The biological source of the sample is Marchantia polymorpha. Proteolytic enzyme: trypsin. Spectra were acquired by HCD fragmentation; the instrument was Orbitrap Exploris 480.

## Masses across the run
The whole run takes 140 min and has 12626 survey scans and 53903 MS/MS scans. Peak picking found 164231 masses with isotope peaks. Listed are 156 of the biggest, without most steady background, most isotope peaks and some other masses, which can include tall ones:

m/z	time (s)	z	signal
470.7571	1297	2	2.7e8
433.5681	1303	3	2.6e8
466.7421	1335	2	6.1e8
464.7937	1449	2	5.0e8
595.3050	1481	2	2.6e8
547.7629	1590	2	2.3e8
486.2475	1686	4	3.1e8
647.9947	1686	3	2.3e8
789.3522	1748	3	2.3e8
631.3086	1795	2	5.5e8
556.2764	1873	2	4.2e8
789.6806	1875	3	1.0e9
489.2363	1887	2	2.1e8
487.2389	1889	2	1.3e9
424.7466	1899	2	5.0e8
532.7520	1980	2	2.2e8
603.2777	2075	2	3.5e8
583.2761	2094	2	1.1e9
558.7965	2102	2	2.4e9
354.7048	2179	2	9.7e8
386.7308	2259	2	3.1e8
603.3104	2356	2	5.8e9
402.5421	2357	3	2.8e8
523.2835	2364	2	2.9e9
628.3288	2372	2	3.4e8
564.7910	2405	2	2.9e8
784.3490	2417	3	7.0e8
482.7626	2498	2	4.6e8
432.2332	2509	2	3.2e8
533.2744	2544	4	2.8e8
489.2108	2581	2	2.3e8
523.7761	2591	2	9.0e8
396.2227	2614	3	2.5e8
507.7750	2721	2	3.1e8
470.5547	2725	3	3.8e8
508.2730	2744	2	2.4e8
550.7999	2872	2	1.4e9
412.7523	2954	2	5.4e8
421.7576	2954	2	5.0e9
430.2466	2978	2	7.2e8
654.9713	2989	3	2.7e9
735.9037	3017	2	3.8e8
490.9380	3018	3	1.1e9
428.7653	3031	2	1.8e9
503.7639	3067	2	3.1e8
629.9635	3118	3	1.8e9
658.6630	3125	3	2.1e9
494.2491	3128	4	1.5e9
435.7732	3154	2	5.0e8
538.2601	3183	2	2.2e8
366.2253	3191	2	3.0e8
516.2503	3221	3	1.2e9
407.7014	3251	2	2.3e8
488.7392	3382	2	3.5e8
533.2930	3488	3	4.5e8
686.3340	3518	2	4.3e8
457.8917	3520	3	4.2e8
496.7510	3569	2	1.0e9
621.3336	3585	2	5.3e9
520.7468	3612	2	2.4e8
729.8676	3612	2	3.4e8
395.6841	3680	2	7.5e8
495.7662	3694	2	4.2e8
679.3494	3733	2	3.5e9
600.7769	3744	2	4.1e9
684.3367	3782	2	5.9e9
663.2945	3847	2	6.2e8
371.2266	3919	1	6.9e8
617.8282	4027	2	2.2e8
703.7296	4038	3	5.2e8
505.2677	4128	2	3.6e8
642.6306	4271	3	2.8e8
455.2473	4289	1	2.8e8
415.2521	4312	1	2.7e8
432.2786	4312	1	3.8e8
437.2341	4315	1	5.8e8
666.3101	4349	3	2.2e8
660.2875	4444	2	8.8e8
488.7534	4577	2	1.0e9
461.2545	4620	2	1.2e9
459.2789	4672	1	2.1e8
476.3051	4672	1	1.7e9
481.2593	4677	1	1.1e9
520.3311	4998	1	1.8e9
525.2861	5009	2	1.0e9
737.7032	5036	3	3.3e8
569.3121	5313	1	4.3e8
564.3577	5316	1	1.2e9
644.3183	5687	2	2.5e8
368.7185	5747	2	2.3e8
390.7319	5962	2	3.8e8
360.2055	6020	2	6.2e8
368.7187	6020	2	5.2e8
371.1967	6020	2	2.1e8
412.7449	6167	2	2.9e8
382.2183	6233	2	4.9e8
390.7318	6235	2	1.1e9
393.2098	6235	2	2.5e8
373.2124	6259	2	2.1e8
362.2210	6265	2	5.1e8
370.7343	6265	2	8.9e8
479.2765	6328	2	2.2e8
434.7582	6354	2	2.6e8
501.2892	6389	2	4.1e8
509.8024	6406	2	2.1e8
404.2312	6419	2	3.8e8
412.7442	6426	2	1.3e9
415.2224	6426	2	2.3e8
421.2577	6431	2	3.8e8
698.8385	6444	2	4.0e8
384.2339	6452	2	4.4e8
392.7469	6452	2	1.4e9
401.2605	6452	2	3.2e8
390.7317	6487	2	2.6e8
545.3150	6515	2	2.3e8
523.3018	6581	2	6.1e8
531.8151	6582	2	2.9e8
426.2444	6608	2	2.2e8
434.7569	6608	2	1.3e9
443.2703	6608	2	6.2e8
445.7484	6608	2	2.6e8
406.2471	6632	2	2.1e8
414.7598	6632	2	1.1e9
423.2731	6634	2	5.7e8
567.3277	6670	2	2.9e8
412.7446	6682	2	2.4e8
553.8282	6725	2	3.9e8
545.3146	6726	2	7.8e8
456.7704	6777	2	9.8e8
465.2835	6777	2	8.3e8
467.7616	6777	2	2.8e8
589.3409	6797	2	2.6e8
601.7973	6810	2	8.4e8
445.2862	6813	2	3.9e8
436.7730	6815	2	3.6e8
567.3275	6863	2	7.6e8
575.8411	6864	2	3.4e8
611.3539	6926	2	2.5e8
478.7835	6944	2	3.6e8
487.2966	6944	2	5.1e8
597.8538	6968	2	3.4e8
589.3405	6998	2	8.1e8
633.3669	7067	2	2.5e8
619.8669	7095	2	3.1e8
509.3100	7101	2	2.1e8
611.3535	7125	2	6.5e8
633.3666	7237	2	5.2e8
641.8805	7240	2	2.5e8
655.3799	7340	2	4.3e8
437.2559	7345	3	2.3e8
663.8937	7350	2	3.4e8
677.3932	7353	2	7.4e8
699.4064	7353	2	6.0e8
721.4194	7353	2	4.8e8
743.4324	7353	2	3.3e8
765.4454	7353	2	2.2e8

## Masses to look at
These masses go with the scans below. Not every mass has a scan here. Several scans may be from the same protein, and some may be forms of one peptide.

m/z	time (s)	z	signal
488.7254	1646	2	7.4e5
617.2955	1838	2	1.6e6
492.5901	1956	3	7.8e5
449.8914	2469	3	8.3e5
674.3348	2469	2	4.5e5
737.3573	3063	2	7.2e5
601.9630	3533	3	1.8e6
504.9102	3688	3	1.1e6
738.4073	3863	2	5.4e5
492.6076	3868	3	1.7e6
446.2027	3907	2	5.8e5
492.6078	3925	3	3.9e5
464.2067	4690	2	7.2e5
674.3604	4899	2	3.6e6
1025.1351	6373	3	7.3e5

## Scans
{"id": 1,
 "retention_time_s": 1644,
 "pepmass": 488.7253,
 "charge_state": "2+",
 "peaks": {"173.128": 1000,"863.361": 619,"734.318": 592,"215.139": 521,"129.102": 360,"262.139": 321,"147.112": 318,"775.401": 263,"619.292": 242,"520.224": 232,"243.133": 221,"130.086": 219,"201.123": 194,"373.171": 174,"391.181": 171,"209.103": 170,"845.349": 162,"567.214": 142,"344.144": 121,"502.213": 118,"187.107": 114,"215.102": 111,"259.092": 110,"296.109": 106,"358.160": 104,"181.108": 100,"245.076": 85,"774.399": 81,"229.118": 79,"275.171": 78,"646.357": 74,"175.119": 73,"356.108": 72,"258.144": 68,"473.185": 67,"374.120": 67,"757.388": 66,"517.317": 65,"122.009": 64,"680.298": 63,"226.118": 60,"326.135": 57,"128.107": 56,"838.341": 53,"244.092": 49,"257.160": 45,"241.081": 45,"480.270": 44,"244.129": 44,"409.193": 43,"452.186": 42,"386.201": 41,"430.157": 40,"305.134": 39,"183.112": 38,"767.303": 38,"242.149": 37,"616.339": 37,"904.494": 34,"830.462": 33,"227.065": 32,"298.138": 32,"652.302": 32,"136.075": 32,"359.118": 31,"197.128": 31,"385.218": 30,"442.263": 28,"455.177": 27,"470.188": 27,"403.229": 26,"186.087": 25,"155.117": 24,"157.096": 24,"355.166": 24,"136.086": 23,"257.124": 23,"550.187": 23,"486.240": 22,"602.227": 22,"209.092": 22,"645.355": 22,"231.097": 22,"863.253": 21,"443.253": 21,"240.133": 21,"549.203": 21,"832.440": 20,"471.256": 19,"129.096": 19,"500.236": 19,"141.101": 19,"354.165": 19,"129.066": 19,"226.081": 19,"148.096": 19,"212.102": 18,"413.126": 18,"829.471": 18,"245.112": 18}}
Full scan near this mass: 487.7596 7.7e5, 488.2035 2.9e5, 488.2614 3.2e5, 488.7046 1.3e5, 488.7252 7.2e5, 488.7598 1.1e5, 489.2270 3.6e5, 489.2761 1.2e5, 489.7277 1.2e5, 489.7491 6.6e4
Annotated peaks: 129.102 is y1-H2O+ | 130.086 is y1-NH3+ | 147.112 is y1+ | 187.107 is internal DV-CO | 201.123 is internal VE-CO | 215.102 is internal DV | 215.139 is a2+ | 227.065 is internal ED-H2O | 229.118 is internal VE | 231.097 is internal EE-CO | 241.081 is internal EE-H2O | 243.133 is b2+ | 244.129 is y2-H2O+ | 245.076 is internal ED | 245.112 is y2-NH3+ | 259.092 is internal EE | 262.139 is y2+ | 326.135 is internal EDV-H2O | 344.144 is internal EDV | 356.108 is internal EED-H2O | 358.160 is b3+ | 373.171 is y3-H2O+ | 374.120 is internal EED | 391.181 is y3+ | 473.185 is internal EDVE | 502.213 is y4-H2O+ | 520.224 is y4+ | 619.292 is y5+ | 734.318 is y6+ | 845.349 is y7-H2O+ | 863.361 is y7+
Possible sequences: {"IEDVEEDK": "99%"}
Source protein: Histidine kinase/HSP90-like ATPase domain-containing protein (AXG93_523s1080, A0A176VW23)

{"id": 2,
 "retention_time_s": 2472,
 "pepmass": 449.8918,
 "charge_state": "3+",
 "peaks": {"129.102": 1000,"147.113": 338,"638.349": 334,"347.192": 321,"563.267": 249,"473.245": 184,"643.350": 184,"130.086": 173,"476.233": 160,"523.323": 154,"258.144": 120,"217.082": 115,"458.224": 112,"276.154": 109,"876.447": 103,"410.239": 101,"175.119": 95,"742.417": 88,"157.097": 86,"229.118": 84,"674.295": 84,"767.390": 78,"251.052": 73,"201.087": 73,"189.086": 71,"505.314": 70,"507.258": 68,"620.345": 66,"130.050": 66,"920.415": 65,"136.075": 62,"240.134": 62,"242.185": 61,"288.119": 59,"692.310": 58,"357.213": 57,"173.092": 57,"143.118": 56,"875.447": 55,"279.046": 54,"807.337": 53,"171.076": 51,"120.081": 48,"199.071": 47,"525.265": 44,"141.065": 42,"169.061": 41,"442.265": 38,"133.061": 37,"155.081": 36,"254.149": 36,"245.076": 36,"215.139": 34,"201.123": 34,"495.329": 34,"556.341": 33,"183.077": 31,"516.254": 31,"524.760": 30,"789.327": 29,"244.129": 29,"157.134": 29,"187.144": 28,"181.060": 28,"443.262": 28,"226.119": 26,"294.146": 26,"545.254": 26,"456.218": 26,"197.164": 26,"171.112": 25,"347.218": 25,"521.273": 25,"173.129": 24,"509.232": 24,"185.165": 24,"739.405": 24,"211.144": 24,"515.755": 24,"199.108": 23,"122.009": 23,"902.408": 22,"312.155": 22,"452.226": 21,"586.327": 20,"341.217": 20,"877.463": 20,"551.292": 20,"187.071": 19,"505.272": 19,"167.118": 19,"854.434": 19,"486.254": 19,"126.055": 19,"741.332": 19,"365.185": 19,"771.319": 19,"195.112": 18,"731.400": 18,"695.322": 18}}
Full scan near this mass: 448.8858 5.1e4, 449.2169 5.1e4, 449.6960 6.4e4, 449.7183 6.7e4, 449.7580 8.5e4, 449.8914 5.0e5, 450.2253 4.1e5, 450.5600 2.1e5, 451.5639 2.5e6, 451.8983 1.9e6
Annotated peaks: 129.102 is y1-H2O+ | 130.086 is y1-NH3+ | 147.113 is y1+ | 169.061 is b2-H2O+ | 187.071 is b2+ | 258.144 is y2-H2O+ | 276.154 is y2+ | 288.119 is internal SEA | 347.192 is y3+ | 357.213 is internal KLD | 410.239 is b4-H2O+ | 458.224 is y4-H2O+ | 476.233 is y4+ | 486.254 is internal KLDE | 515.755 is y9-H2O++ | 523.323 is b5-H2O+ | 524.760 is y9++ | 545.254 is y5-H2O+ | 563.267 is y5+ | 638.349 is b6-H2O+ | 674.295 is y6-H2O+ | 692.310 is y6+ | 767.390 is b7-H2O+ | 789.327 is y7-H2O+ | 807.337 is y7+ | 902.408 is y8-H2O+ | 920.415 is y8+
Possible sequences: {"EGLKLDESEAEK": "99%"}
Source protein: Histidine kinase/HSP90-like ATPase domain-containing protein (AXG93_523s1080, A0A176VW23)

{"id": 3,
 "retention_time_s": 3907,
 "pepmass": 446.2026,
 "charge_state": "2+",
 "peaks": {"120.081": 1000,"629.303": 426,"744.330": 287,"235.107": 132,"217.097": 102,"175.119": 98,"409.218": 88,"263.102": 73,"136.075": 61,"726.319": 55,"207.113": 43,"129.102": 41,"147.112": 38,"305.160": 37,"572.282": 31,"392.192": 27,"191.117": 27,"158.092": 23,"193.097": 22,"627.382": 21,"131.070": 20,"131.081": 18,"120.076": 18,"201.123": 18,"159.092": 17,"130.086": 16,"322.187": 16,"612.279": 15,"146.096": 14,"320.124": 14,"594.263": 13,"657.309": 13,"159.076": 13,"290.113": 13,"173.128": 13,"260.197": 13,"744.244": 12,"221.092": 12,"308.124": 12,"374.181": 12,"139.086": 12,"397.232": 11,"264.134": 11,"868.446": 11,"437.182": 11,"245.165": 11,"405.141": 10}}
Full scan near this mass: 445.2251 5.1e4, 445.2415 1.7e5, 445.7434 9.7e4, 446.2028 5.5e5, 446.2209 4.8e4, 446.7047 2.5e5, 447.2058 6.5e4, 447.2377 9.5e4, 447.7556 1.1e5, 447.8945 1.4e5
Annotated peaks: 120.081 is immonium F | 136.075 is immonium Y | 158.092 is y1-NH3+ | 175.119 is y1+ | 193.097 is internal GY-CO | 221.092 is internal GY | 235.107 is a2+ | 263.102 is b2+ | 290.113 is internal GYS-H2O | 305.160 is y2-NH3+ | 308.124 is internal GYS | 320.124 is b3+ | 322.187 is y2+ | 392.192 is y3-NH3+ | 409.218 is y3+ | 572.282 is y4+ | 612.279 is y5-NH3+ | 629.303 is y5+ | 726.319 is y6-H2O+ | 744.330 is y6+
Possible sequences: {"FDGYSFR": "99%"}
Source protein: PsbP C-terminal domain-containing protein (AXG93_1881s1140, A0A176W5A0)

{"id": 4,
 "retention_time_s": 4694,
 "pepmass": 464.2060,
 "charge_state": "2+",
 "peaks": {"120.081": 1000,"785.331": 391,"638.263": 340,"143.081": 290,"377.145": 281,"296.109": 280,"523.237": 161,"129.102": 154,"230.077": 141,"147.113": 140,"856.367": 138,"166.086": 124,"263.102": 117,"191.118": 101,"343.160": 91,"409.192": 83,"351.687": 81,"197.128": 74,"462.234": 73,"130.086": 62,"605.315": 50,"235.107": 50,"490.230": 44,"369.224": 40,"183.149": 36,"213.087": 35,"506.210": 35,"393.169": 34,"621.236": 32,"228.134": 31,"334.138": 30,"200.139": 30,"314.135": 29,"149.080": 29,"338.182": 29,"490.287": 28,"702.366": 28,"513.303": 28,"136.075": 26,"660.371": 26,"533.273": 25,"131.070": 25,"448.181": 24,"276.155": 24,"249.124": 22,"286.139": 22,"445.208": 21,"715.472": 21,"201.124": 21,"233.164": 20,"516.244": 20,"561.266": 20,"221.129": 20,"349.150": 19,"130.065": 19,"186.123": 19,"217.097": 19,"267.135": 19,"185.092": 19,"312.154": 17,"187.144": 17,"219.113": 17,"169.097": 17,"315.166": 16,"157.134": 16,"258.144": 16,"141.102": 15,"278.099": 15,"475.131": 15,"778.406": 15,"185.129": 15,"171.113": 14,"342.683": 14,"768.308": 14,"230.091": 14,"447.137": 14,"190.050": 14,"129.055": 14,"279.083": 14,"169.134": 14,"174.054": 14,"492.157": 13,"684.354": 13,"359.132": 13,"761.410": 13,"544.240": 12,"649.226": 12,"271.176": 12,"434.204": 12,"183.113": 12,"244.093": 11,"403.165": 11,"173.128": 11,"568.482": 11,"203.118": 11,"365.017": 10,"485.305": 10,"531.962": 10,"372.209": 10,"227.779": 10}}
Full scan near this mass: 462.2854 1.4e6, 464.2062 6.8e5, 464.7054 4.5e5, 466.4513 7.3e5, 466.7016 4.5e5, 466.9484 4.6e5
Annotated peaks: 120.081 is immonium F | 129.102 is y1-H2O+ | 130.086 is y1-NH3+ | 143.081 is b2+ | 147.113 is y1+ | 191.118 is internal AF-CO | 200.139 is internal NL-CO | 219.113 is internal AF | 228.134 is internal NL | 230.077 is internal DN | 235.107 is internal FD-CO | 263.102 is internal FD | 278.099 is y2-H2O+ | 279.083 is y2-NH3+ | 296.109 is y2+ | 334.138 is internal AFD | 343.160 is internal DNL | 377.145 is internal FDN | 393.169 is y6++ | 409.192 is y3+ | 448.181 is internal AFDN | 490.230 is internal FDNL | 492.157 is internal DNLC(+45.99) | 506.210 is y4-NH3+ | 523.237 is y4+ | 621.236 is y5-NH3+ | 638.263 is y5+ | 768.308 is y6-NH3+ | 785.331 is y6+ | 856.367 is y7+
Possible sequences: {"AAFDNLC(+45.99)K": "99%"}
Source protein: Histidine kinase/HSP90-like ATPase domain-containing protein (AXG93_523s1080, A0A176VW23)

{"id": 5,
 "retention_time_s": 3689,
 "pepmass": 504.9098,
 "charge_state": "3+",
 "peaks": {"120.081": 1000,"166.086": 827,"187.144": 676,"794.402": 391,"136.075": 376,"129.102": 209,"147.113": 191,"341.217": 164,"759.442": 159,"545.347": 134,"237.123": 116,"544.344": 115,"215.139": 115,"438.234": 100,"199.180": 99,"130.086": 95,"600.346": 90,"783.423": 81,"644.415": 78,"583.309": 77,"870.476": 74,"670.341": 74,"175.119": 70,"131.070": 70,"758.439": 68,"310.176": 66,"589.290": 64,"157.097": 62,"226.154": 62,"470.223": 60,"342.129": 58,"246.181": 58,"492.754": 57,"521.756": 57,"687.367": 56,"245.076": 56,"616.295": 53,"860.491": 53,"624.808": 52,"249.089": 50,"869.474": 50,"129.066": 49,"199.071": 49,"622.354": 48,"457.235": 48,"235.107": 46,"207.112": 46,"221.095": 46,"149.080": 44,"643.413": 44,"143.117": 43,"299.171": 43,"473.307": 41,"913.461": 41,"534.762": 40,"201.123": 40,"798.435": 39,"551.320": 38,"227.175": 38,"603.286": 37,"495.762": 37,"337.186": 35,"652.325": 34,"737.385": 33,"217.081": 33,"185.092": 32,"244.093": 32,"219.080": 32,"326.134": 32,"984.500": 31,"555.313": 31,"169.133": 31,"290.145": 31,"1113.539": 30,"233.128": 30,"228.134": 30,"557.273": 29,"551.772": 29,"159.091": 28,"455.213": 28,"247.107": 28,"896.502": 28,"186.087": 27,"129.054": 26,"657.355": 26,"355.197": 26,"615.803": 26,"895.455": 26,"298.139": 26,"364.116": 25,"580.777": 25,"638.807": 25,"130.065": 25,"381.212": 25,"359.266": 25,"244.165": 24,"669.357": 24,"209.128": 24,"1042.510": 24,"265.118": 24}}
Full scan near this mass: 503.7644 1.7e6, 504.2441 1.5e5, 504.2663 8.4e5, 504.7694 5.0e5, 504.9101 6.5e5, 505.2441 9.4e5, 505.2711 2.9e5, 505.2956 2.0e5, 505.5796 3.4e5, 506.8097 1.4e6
Annotated peaks: 120.081 is immonium F | 136.075 is immonium Y | 166.086 is y1+ | 209.128 is b2-NH3+ | 226.154 is b2+ | 237.123 is y2+ | 337.186 is b3-H2O+ | 342.129 is internal PED | 355.197 is b3+ | 455.213 is internal PEDI | 457.235 is b8++ | 470.223 is b4+ | 521.756 is b9++ | 555.313 is a5+ | 583.309 is b5+ | 603.286 is b10++ | 638.807 is b11++ | 652.325 is b6-H2O+ | 670.341 is b6+ | 798.435 is b7+ | 895.455 is b8-H2O+ | 913.461 is b8+ | 1042.510 is b9+
Possible sequences: {"KPEDISKDEYAAF": "99%"}
Source protein: Histidine kinase/HSP90-like ATPase domain-containing protein (AXG93_523s1080, A0A176VW23)

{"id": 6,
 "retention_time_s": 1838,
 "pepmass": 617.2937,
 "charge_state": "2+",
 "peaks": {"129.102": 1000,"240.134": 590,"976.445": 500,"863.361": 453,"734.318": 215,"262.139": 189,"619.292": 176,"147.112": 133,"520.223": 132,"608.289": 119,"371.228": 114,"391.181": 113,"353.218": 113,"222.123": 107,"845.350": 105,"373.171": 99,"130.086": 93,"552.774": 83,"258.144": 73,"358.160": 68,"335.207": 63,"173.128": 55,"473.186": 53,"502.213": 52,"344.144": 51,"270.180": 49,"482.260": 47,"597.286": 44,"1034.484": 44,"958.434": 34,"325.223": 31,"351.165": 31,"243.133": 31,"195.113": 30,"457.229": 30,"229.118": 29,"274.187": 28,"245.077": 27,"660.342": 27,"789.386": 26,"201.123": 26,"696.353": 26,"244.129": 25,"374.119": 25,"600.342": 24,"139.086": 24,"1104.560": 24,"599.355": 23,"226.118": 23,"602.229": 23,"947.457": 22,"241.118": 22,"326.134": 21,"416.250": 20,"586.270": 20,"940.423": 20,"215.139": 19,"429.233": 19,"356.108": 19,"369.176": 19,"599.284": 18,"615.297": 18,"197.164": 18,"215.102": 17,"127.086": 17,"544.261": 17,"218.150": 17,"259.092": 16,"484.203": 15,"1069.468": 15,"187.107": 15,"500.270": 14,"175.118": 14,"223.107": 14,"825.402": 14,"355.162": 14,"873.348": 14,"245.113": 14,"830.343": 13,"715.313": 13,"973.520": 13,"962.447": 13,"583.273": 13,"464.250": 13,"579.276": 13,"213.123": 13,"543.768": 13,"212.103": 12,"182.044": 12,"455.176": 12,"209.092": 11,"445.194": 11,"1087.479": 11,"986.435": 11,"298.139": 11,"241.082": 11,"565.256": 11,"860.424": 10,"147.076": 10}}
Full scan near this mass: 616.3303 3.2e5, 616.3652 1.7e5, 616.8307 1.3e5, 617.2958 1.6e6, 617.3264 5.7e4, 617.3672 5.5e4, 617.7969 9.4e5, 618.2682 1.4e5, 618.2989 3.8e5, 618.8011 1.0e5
Against scan 1, the neutral mass is about 257.14 Da heavier. Shared peaks include scan 1's y1+, y2+, y3+, y4+, y5+, y6+ and y7+. Moved by the same mass: scan 1's b2+ to 500.270 (b4+ here), b3+ to 615.297 (b5+ here).
Annotated peaks: 129.102 is y1-H2O+ | 130.086 is y1-NH3+ | 147.112 is y1+ | 187.107 is internal DV-CO | 201.123 is internal VE-CO | 215.102 is internal DV | 215.139 is internal IE-CO | 229.118 is internal VE | 240.134 is b2-H2O+ | 241.082 is internal EE-H2O | 241.118 is b2-NH3+ | 243.133 is internal IE | 244.129 is y2-H2O+ | 245.077 is internal ED | 245.113 is y2-NH3+ | 258.144 is b2+ | 259.092 is internal EE | 262.139 is y2+ | 326.134 is internal EDV-H2O | 344.144 is internal EDV | 353.218 is b3-H2O+ | 356.108 is internal EED-H2O | 358.160 is internal IED | 371.228 is b3+ | 373.171 is y3-H2O+ | 374.119 is internal EED | 391.181 is y3+ | 457.229 is internal IEDV | 473.186 is internal EDVE | 482.260 is b4-H2O+ | 500.270 is b4+ | 502.213 is y4-H2O+ | 520.223 is y4+ | 543.768 is y9-H2O++ | 544.261 is y9-NH3++ | 552.774 is y9++ | 597.286 is b5-H2O+ | 608.289 is precursor-H2O++ | 615.297 is b5+ | 619.292 is y5+ | 696.353 is b6-H2O+ | 734.318 is y6+ | 825.402 is b7-H2O+ | 845.350 is y7-H2O+ | 863.361 is y7+ | 958.434 is y8-H2O+ | 976.445 is y8+ | 1069.468 is b9-H2O+ | 1087.479 is b9+
Possible sequences: {"EKIEDVEEDK": "99%"}
Source protein: Histidine kinase/HSP90-like ATPase domain-containing protein (AXG93_523s1080, A0A176VW23)

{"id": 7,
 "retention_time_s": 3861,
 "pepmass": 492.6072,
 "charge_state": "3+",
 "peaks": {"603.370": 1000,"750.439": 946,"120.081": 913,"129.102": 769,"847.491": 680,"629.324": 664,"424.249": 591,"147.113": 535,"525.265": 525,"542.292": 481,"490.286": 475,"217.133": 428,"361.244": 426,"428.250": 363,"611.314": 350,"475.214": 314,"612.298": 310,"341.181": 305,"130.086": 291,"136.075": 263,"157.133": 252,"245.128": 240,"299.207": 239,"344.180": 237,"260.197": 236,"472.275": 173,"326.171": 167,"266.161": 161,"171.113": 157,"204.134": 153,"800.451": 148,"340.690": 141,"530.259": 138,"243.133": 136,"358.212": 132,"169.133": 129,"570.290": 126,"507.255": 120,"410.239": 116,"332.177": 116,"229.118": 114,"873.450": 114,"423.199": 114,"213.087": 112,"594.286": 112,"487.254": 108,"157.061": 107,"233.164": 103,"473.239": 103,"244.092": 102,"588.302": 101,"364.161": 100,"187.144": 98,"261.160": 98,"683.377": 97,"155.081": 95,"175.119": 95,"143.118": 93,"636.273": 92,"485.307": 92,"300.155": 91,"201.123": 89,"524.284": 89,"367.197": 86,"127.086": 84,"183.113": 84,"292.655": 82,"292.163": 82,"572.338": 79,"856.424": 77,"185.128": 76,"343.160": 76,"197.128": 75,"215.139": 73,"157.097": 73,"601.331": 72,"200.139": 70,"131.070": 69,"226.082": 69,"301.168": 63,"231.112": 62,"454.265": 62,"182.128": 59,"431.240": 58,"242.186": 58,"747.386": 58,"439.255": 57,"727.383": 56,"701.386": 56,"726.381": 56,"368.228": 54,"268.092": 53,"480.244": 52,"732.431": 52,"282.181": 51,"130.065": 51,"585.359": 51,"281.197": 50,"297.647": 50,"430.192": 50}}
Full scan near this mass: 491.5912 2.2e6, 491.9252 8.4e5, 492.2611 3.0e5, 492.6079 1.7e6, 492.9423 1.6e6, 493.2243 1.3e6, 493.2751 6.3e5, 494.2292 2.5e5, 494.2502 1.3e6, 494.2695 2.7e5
Annotated peaks: 120.081 is immonium F | 129.102 is y1-H2O+ | 130.086 is y1-NH3+ | 143.118 is internal AV-CO | 147.113 is y1+ | 171.113 is internal AV | 182.128 is b2-H2O+ | 183.113 is b2-NH3+ | 187.144 is internal TL-CO | 197.128 is internal TL-H2O | 200.139 is b2+ | 201.123 is internal VE-CO | 215.139 is internal TL | 217.133 is internal PF-CO | 226.082 is internal EN-H2O | 229.118 is internal VE | 233.164 is internal FL-CO | 242.186 is y2-H2O+ | 243.133 is internal LE | 244.092 is internal EN | 245.128 is internal PF | 260.197 is y2+ | 261.160 is internal FL | 281.197 is b3-H2O+ | 282.181 is b3-NH3+ | 299.207 is b3+ | 300.155 is internal AVE | 326.171 is internal LET-H2O | 343.160 is internal VEN | 344.180 is internal LET | 358.212 is internal PFL | 361.244 is y3+ | 410.239 is b4-H2O+ | 424.249 is y7++ | 428.250 is b4+ | 430.192 is internal VENS | 472.275 is y4-H2O+ | 487.254 is internal PFLE | 490.286 is y4+ | 524.284 is b5-H2O+ | 525.265 is b5-NH3+ | 542.292 is b5+ | 585.359 is y5-H2O+ | 588.302 is internal PFLET | 601.331 is a6+ | 603.370 is y5+ | 611.314 is b6-H2O+ | 612.298 is b6-NH3+ | 629.324 is b6+ | 701.386 is internal PFLETL | 726.381 is b7+ | 732.431 is y6-H2O+ | 750.439 is y6+ | 847.491 is y7+ | 856.424 is b8-NH3+ | 873.450 is b8+
Possible sequences: {"KAVENSPFLETLK": "99%"}
Source protein: Histidine kinase/HSP90-like ATPase domain-containing protein (AXG93_523s1080, A0A176VW23)

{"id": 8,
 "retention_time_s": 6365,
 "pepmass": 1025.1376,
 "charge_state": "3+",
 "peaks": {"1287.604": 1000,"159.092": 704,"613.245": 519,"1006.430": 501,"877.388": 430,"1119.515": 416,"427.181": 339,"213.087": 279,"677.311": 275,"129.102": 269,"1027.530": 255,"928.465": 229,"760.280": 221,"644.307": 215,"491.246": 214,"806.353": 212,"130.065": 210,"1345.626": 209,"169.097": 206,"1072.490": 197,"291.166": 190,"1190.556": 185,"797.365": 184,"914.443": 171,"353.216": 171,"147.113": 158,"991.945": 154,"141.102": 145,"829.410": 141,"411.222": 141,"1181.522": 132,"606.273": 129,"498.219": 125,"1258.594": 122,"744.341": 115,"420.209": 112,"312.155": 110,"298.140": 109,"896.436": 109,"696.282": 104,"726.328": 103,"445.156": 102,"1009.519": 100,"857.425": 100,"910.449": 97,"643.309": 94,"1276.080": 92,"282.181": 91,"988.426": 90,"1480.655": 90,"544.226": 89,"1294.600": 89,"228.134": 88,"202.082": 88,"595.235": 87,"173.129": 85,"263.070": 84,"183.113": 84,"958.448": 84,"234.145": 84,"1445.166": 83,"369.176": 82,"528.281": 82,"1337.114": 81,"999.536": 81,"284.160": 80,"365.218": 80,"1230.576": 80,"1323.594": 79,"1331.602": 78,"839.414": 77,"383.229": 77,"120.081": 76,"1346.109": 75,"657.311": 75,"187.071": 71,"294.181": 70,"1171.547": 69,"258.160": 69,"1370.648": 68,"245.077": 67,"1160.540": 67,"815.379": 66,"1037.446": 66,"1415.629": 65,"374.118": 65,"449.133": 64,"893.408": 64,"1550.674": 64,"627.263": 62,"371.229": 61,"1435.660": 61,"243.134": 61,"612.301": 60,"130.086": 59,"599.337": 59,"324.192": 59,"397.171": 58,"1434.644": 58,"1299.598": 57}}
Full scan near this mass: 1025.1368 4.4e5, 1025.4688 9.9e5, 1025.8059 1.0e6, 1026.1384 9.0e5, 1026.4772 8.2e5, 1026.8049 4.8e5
Annotated peaks: 129.102 is y1-H2O+ | 130.086 is y1-NH3+ | 147.113 is y1+ | 234.145 is y2+ | 282.181 is internal PAL | 291.166 is y3+ | 312.155 is internal VPD | 353.216 is b4-H2O+ | 371.229 is b4+ | 374.118 is internal DEE | 411.222 is internal VPDV | 420.209 is y4+ | 427.181 is internal PDVD | 445.156 is internal DEEA | 449.133 is internal DADM(+15.99) | 491.246 is y5+ | 498.219 is internal PDVDA | 599.337 is b6+ | 606.273 is y6+ | 613.245 is internal PDVDAD | 644.307 is y13++ | 677.311 is y7+ | 806.353 is y8+ | 839.414 is b8-H2O+ | 857.425 is b8+ | 877.388 is y9+ | 910.449 is b9-H2O+ | 928.465 is b9+ | 988.426 is y10-H2O+ | 999.536 is a10+ | 1006.430 is y10+ | 1009.519 is b10-H2O+ | 1027.530 is b10+ | 1119.515 is y11+ | 1190.556 is y12+ | 1287.604 is y13+ | 1370.648 is y14-CH4SO+ | 1434.644 is y14+ | 1435.660 is y14+ isotope | 1480.655 is y29++
Possible sequences: {"LGLSIDEEAVPDVDADM(+15.99)PALEAEADAEGSK": "99%"}
Source protein: Histidine kinase/HSP90-like ATPase domain-containing protein (AXG93_523s1080, A0A176VW23)

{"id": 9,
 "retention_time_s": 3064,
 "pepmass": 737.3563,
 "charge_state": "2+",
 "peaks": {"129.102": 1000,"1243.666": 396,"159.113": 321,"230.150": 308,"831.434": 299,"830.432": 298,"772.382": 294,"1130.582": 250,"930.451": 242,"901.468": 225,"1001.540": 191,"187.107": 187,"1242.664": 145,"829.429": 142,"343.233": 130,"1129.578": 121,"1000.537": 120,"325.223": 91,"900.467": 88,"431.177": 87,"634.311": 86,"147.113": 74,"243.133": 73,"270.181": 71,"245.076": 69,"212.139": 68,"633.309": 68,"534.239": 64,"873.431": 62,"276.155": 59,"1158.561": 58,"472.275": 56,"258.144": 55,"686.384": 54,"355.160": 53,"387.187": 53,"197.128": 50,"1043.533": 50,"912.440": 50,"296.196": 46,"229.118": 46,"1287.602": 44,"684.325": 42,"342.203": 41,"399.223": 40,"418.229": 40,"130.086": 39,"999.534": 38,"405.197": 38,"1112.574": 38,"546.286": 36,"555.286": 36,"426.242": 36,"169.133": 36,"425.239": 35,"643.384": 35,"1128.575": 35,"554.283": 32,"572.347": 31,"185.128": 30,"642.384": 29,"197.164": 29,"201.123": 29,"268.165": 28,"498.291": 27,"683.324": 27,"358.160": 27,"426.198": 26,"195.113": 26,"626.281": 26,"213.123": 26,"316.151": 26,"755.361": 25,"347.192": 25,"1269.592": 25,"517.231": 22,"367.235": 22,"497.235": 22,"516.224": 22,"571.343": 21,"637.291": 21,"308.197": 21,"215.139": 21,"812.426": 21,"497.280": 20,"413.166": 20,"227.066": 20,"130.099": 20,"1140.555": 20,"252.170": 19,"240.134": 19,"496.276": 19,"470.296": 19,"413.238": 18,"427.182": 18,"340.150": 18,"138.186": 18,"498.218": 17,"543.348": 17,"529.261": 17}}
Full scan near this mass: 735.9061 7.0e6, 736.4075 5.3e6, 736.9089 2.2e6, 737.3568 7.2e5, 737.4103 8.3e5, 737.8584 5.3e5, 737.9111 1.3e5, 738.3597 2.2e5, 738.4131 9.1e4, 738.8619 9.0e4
Annotated peaks: 129.102 is y1-H2O+ | 130.086 is y1-NH3+ | 147.113 is y1+ | 159.113 is a2+ | 187.107 is b2+ | 258.144 is y2-H2O+ | 276.155 is y2+ | 316.151 is b3+ | 340.150 is internal EDL-H2O | 347.192 is y3+ | 355.160 is internal PEQ | 358.160 is internal EDL | 387.187 is internal DLGT | 413.166 is b4-H2O+ | 418.229 is y4+ | 426.198 is internal PEQA | 431.177 is b4+ | 497.235 is internal PEQAA | 529.261 is y5-NH3+ | 546.286 is y5+ | 626.281 is internal PEQAAE | 684.325 is b7-H2O+ | 755.361 is y7-NH3+ | 772.382 is y7+ | 873.431 is y8+ | 912.440 is y9-H2O+ | 930.451 is y9+ | 1043.533 is y10+ | 1140.555 is y11-H2O+ | 1158.561 is y11+ | 1269.592 is y12-H2O+ | 1287.602 is y12+
Possible sequences: {"SVEDLGTPEQAAEK": "99%"}
Source protein: PsbP C-terminal domain-containing protein (AXG93_1881s1140, A0A176W5A0)

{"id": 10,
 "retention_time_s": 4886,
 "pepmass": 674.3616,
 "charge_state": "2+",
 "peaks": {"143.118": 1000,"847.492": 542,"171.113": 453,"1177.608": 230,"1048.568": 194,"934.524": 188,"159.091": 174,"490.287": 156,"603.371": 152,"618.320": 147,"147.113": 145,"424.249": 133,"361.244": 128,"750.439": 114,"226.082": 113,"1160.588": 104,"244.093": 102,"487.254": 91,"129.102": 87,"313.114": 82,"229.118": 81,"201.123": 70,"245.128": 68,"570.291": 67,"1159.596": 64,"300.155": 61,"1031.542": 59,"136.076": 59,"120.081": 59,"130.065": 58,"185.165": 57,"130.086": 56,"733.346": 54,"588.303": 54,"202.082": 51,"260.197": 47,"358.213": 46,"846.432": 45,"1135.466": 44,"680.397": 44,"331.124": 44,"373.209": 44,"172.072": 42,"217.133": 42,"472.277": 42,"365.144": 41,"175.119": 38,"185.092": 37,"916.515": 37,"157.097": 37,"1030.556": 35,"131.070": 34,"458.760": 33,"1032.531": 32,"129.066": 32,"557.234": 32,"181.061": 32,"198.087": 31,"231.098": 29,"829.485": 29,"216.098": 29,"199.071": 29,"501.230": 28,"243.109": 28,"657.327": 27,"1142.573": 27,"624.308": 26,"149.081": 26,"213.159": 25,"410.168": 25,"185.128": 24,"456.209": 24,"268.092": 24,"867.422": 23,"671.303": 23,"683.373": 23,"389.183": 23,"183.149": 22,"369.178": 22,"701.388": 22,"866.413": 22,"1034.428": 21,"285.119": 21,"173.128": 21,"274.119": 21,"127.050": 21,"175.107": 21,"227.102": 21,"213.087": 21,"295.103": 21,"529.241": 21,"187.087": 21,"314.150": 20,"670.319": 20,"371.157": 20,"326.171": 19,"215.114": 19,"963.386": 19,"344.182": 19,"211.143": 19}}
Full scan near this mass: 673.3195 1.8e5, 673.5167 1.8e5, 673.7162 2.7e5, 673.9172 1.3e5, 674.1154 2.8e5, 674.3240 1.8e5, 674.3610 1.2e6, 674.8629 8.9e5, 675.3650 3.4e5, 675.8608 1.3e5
Against scan 7, this peptide measures about 128.09 Da lighter. The peaks in common include that scan's y1+, y2+, y3+, y4+, y5+, y6+, y7+ and y7++. Shifted by that mass: that scan's b3+ to 171.113 (b2+ here), b4+ to 300.155 (b3+ here), b6+ to 501.230 (b5+ here).
Annotated peaks: 120.081 is immonium F | 129.102 is y1-H2O+ | 130.086 is y1-NH3+ | 143.118 is a2+ | 147.113 is y1+ | 157.097 is internal SP-CO | 171.113 is b2+ | 185.092 is internal SP | 201.123 is internal VE-CO | 202.082 is internal NS | 213.087 is internal ET-H2O | 216.098 is internal EN-CO | 217.133 is internal PF-CO | 226.082 is internal EN-H2O | 229.118 is internal VE | 231.098 is internal ET | 244.093 is internal EN | 245.128 is internal PF | 260.197 is y2+ | 300.155 is b3+ | 313.114 is internal ENS-H2O | 326.171 is internal LET-H2O | 331.124 is internal ENS | 344.182 is internal LET | 358.213 is internal PFL | 361.244 is y3+ | 424.249 is y7++ | 458.760 is y8-H2O++ | 472.277 is y4-H2O+ | 487.254 is internal PFLE | 490.287 is y4+ | 501.230 is b5+ | 588.303 is internal PFLET | 603.371 is y5+ | 701.388 is internal PFLETL | 750.439 is y6+ | 829.485 is y7-H2O+ | 847.492 is y7+ | 916.515 is y8-H2O+ | 934.524 is y8+ | 1030.556 is y9-H2O+ | 1031.542 is y9-NH3+ | 1048.568 is y9+ | 1159.596 is y10-H2O+ | 1160.588 is y10-NH3+ | 1177.608 is y10+
Possible sequences: {"AVENSPFLETLK": "99%"}
Source protein: Histidine kinase/HSP90-like ATPase domain-containing protein (AXG93_523s1080, A0A176VW23)

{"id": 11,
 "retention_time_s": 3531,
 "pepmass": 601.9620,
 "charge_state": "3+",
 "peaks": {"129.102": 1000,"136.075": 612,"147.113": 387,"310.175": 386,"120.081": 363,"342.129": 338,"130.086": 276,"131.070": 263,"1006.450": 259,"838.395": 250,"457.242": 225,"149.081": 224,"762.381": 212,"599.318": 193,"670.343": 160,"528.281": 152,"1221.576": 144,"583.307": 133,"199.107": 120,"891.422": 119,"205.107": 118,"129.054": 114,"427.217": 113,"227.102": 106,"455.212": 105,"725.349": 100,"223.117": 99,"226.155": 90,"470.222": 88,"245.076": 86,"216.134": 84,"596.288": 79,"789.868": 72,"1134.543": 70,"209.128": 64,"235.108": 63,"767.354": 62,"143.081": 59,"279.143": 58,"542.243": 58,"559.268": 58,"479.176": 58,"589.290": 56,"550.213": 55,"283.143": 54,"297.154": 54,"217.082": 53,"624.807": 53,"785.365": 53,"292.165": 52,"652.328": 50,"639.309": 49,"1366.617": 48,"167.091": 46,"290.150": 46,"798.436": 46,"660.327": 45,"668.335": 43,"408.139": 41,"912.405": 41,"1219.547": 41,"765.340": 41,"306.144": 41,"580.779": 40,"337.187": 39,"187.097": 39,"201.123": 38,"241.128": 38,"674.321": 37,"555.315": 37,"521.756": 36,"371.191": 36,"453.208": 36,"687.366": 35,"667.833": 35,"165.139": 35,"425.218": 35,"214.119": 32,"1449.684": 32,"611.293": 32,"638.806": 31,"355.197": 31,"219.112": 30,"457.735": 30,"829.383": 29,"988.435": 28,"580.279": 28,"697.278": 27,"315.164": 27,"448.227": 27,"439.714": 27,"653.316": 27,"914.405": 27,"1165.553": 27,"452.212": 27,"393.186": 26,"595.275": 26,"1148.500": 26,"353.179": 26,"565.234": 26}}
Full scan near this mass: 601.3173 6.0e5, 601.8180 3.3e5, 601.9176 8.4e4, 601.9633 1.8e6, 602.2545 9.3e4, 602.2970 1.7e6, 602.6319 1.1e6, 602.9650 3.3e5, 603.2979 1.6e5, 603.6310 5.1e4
Against scan 5, the neutral mass is about 291.16 Da heavier. The peaks in common include scan 5's b2+, b3+, b4+, b5+, b6+, b7+, b9++ and b11++. Shifted by that mass: scan 5's y1+ to 457.242 (y3+ here), y2+ to 528.281 (y4+ here).
Annotated peaks: 120.081 is immonium F | 129.102 is y1-H2O+ | 130.086 is y1-NH3+ | 136.075 is immonium Y | 143.081 is internal AA | 147.113 is y1+ | 201.123 is internal IS | 209.128 is b2-NH3+ | 216.134 is internal SK | 217.082 is internal ED-CO | 219.112 is internal AF | 226.155 is b2+ | 227.102 is b4-NH3++ | 235.108 is internal YA | 245.076 is internal ED | 290.150 is internal AAF | 292.165 is y2-H2O+ | 306.144 is internal YAA | 310.175 is y2+ | 337.187 is b3-H2O+ | 342.129 is internal PED | 355.197 is b3+ | 408.139 is internal DEY | 448.227 is b8-H2O++ | 452.212 is b4-H2O+ | 455.212 is internal PEDI | 457.242 is y3+ | 470.222 is b4+ | 479.176 is internal DEYA | 521.756 is b9++ | 528.281 is y4+ | 542.243 is internal PEDIS | 555.315 is a5+ | 559.268 is y9-NH3++ | 583.307 is b5+ | 596.288 is precursor-NH3+++ | 599.318 is y5+ | 611.293 is y10++ | 638.806 is b11++ | 652.328 is b6-H2O+ | 653.316 is b6-NH3+ | 667.833 is y11++ | 668.335 is y11++ isotope | 670.343 is b6+ | 674.321 is b12++ | 725.349 is y12++ | 762.381 is y6+ | 789.868 is y13++ | 798.436 is b7+ | 829.383 is b14++ | 838.395 is y14++ | 891.422 is y7+ | 988.435 is y8-H2O+ | 1006.450 is y8+ | 1134.543 is y9+ | 1221.576 is y10+ | 1449.684 is y12+
Possible sequences: {"KPEDISKDEYAAFYK": "99%"}
Source protein: Histidine kinase/HSP90-like ATPase domain-containing protein (AXG93_523s1080, A0A176VW23)

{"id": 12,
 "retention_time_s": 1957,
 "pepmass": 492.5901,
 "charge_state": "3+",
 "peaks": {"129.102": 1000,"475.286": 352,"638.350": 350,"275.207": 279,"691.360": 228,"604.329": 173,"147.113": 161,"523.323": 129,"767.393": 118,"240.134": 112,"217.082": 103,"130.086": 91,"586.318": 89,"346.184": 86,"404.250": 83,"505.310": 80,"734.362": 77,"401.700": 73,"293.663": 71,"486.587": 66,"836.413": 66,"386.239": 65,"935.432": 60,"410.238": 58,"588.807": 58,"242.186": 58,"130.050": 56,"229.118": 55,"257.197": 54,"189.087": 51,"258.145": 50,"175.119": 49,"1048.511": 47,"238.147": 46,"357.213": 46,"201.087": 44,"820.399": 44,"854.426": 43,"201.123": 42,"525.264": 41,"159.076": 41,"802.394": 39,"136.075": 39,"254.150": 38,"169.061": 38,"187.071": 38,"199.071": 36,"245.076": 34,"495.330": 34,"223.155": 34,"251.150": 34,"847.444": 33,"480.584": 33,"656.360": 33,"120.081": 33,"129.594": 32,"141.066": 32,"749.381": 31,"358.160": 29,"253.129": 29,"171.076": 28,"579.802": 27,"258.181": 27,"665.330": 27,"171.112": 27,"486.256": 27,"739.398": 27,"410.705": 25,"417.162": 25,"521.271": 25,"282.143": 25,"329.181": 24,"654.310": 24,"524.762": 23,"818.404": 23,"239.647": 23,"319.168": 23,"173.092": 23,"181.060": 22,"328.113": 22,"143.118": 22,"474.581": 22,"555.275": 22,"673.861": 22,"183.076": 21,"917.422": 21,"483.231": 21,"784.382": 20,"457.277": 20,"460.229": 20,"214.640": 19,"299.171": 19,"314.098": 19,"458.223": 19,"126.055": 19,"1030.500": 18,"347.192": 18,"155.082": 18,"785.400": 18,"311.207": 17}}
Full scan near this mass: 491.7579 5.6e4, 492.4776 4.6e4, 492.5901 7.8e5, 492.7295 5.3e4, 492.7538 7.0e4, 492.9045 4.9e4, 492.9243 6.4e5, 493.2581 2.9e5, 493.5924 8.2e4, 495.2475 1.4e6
Relative to scan 2, the neutral mass is about 128.09 Da heavier. Shared peaks include scan 2's b2+ and y1+. Moved by the same mass: that scan's y2+ to 404.250 (y3+ here), y3+ to 475.286 (y4+ here), y4+ to 604.329 (y5+ here), y5+ to 691.360 (y6+ here), y6+ to 820.399 (y7+ here).
Annotated peaks: 129.102 is y1-H2O+ | 129.594 is y2-NH3++ | 130.086 is y1-NH3+ | 143.118 is internal GL-CO | 147.113 is y1+ | 159.076 is a2+ | 169.061 is b2-H2O+ | 171.112 is internal GL | 173.092 is internal EA-CO | 183.076 is internal EA-H2O | 187.071 is b2+ | 189.087 is internal ES-CO | 199.071 is internal ES-H2O | 201.087 is internal EA | 201.123 is internal LD-CO | 217.082 is internal ES | 229.118 is internal LD | 238.147 is y4++ | 240.134 is internal EK-H2O | 242.186 is internal LK | 245.076 is internal DE | 257.197 is y2-H2O+ | 258.145 is internal EK | 258.181 is y2-NH3+ | 275.207 is y2+ | 282.143 is b3-H2O+ | 293.663 is y5-H2O++ | 329.181 is internal AEK | 346.184 is y6++ | 357.213 is internal KLD | 358.160 is internal LDE | 386.239 is y3-H2O+ | 401.700 is y7-H2O++ | 404.250 is y3+ | 410.238 is b4-H2O+ | 410.705 is y7++ | 417.162 is internal ESEA | 457.277 is y4-H2O+ | 458.223 is internal EAEK | 475.286 is y4+ | 486.256 is internal KLDE | 486.587 is precursor-H2O+++ | 523.323 is b5-H2O+ | 524.762 is y9++ | 579.802 is y10-H2O++ | 586.318 is y5-H2O+ | 588.807 is y10++ | 604.329 is y5+ | 638.350 is b6-H2O+ | 656.360 is b6+ | 665.330 is b12++ | 673.861 is y12++ | 691.360 is y6+ | 767.393 is b7-H2O+ | 785.400 is b7+ | 802.394 is y7-H2O+ | 820.399 is y7+ | 854.426 is b8-H2O+ | 917.422 is y8-H2O+ | 935.432 is y8+ | 1030.500 is y9-H2O+ | 1048.511 is y9+
Possible sequences: {"EGLKLDESEAEKK": "99%"}
Source protein: Histidine kinase/HSP90-like ATPase domain-containing protein (AXG93_523s1080, A0A176VW23)

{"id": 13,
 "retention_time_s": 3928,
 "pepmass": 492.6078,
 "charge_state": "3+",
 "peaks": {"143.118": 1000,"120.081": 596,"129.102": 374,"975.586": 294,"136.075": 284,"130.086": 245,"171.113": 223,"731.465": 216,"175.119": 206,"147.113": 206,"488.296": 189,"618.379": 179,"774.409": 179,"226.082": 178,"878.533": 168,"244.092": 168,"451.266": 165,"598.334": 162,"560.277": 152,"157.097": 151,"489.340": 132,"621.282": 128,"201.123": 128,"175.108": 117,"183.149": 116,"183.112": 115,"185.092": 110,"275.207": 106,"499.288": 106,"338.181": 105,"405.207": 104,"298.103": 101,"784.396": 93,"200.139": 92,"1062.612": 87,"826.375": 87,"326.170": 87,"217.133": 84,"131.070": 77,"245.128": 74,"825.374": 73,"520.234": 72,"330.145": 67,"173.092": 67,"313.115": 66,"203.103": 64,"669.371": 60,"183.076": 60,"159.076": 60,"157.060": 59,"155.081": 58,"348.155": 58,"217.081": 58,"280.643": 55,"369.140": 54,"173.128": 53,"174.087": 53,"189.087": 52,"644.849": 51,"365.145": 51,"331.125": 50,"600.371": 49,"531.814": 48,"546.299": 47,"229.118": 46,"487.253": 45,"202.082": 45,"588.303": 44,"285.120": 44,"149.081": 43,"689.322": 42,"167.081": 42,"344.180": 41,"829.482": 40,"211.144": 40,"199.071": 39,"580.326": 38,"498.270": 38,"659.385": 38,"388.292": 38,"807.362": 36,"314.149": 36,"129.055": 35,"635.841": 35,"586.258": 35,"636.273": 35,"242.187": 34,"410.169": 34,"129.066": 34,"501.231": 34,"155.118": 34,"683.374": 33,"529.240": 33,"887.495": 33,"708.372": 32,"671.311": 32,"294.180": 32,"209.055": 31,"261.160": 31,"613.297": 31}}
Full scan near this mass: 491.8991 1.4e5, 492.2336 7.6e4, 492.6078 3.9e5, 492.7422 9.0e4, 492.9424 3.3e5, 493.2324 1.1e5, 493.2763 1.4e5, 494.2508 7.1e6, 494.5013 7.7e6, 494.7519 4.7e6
Relative to scan 10, the neutral mass is about 128.09 Da heavier. Shared peaks include that scan's b2+, b5+ and y1+. Shifted by that mass: scan 10's y2+ to 388.292 (y3+ here), y3+ to 489.340 (y4+ here), y4+ to 618.379 (y5+ here), y5+ to 731.465 (y6+ here), y6+ to 878.533 (y7+ here).
Annotated peaks: 120.081 is immonium F | 129.102 is y1-H2O+ | 130.086 is y1-NH3+ | 143.118 is a2+ | 147.113 is y1+ | 171.113 is b2+ | 275.207 is y2+ | 313.115 is internal ENS-H2O | 326.170 is internal LET-H2O | 331.125 is internal ENS | 344.180 is internal LET | 388.292 is y3+ | 487.253 is internal PFLE | 488.296 is y8++ | 489.340 is y4+ | 501.231 is b5+ | 531.814 is y9++ | 580.326 is y10-NH3++ | 588.303 is internal PFLET | 600.371 is y5-H2O+ | 618.379 is y5+ | 731.465 is y6+ | 878.533 is y7+ | 975.586 is y8+ | 1062.612 is y9+
Possible sequences: {"AVENSPFLETLKK": "99%"}
Source protein: Histidine kinase/HSP90-like ATPase domain-containing protein (AXG93_523s1080, A0A176VW23)
Probable co-eluting peptide: EADAFLYR/2 at m/z 492.74, with 175.119 is y1+ | 338.181 is y2+ | 451.266 is y3+ | 598.334 is y4+ | 669.371 is y5+ | 784.396 is y6+

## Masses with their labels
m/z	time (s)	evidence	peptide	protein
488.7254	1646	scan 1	IEDVEEDK	Histidine kinase/HSP90-like ATPase domain-containing protein (A0A176VW23)
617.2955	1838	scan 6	EKIEDVEEDK	Histidine kinase/HSP90-like ATPase domain-containing protein (A0A176VW23)
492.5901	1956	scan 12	EGLKLDESEAEKK	Histidine kinase/HSP90-like ATPase domain-containing protein (A0A176VW23)
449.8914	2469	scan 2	EGLKLDESEAEK	Histidine kinase/HSP90-like ATPase domain-containing protein (A0A176VW23)
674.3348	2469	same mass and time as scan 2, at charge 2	EGLKLDESEAEK	Histidine kinase/HSP90-like ATPase domain-containing protein (A0A176VW23)
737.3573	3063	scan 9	SVEDLGTPEQAAEK	PsbP C-terminal domain-containing protein (A0A176W5A0)
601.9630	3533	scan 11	KPEDISKDEYAAFYK	Histidine kinase/HSP90-like ATPase domain-containing protein (A0A176VW23)
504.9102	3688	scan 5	KPEDISKDEYAAF	Histidine kinase/HSP90-like ATPase domain-containing protein (A0A176VW23)
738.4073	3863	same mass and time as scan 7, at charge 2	KAVENSPFLETLK	Histidine kinase/HSP90-like ATPase domain-containing protein (A0A176VW23)
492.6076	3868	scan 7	KAVENSPFLETLK	Histidine kinase/HSP90-like ATPase domain-containing protein (A0A176VW23)
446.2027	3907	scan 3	FDGYSFR	PsbP C-terminal domain-containing protein (A0A176W5A0)
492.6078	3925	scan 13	AVENSPFLETLKK	Histidine kinase/HSP90-like ATPase domain-containing protein (A0A176VW23)
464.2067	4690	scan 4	AAFDNLC(+45.99)K	Histidine kinase/HSP90-like ATPase domain-containing protein (A0A176VW23)
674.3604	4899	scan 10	AVENSPFLETLK	Histidine kinase/HSP90-like ATPase domain-containing protein (A0A176VW23)
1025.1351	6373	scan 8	LGLSIDEEAVPDVDADM(+15.99)PALEAEADAEGSK	Histidine kinase/HSP90-like ATPase domain-containing protein (A0A176VW23)

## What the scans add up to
- Scans 1, 2, 4, 5, 6, 7, 8, 10, 11, 12 and 13: 11 peptides of Histidine kinase/HSP90-like ATPase domain-containing protein (AXG93_523s1080, A0A176VW23). These scans cover residues 361-370, 397-411, 597-610, 644-656, 663-670 and 791-820 of its 825 residues.
- Scans 3 and 9: 2 peptides of PsbP C-terminal domain-containing protein (AXG93_1881s1140, A0A176W5A0). These scans cover residues 96-102 and 143-156 of its 269 residues.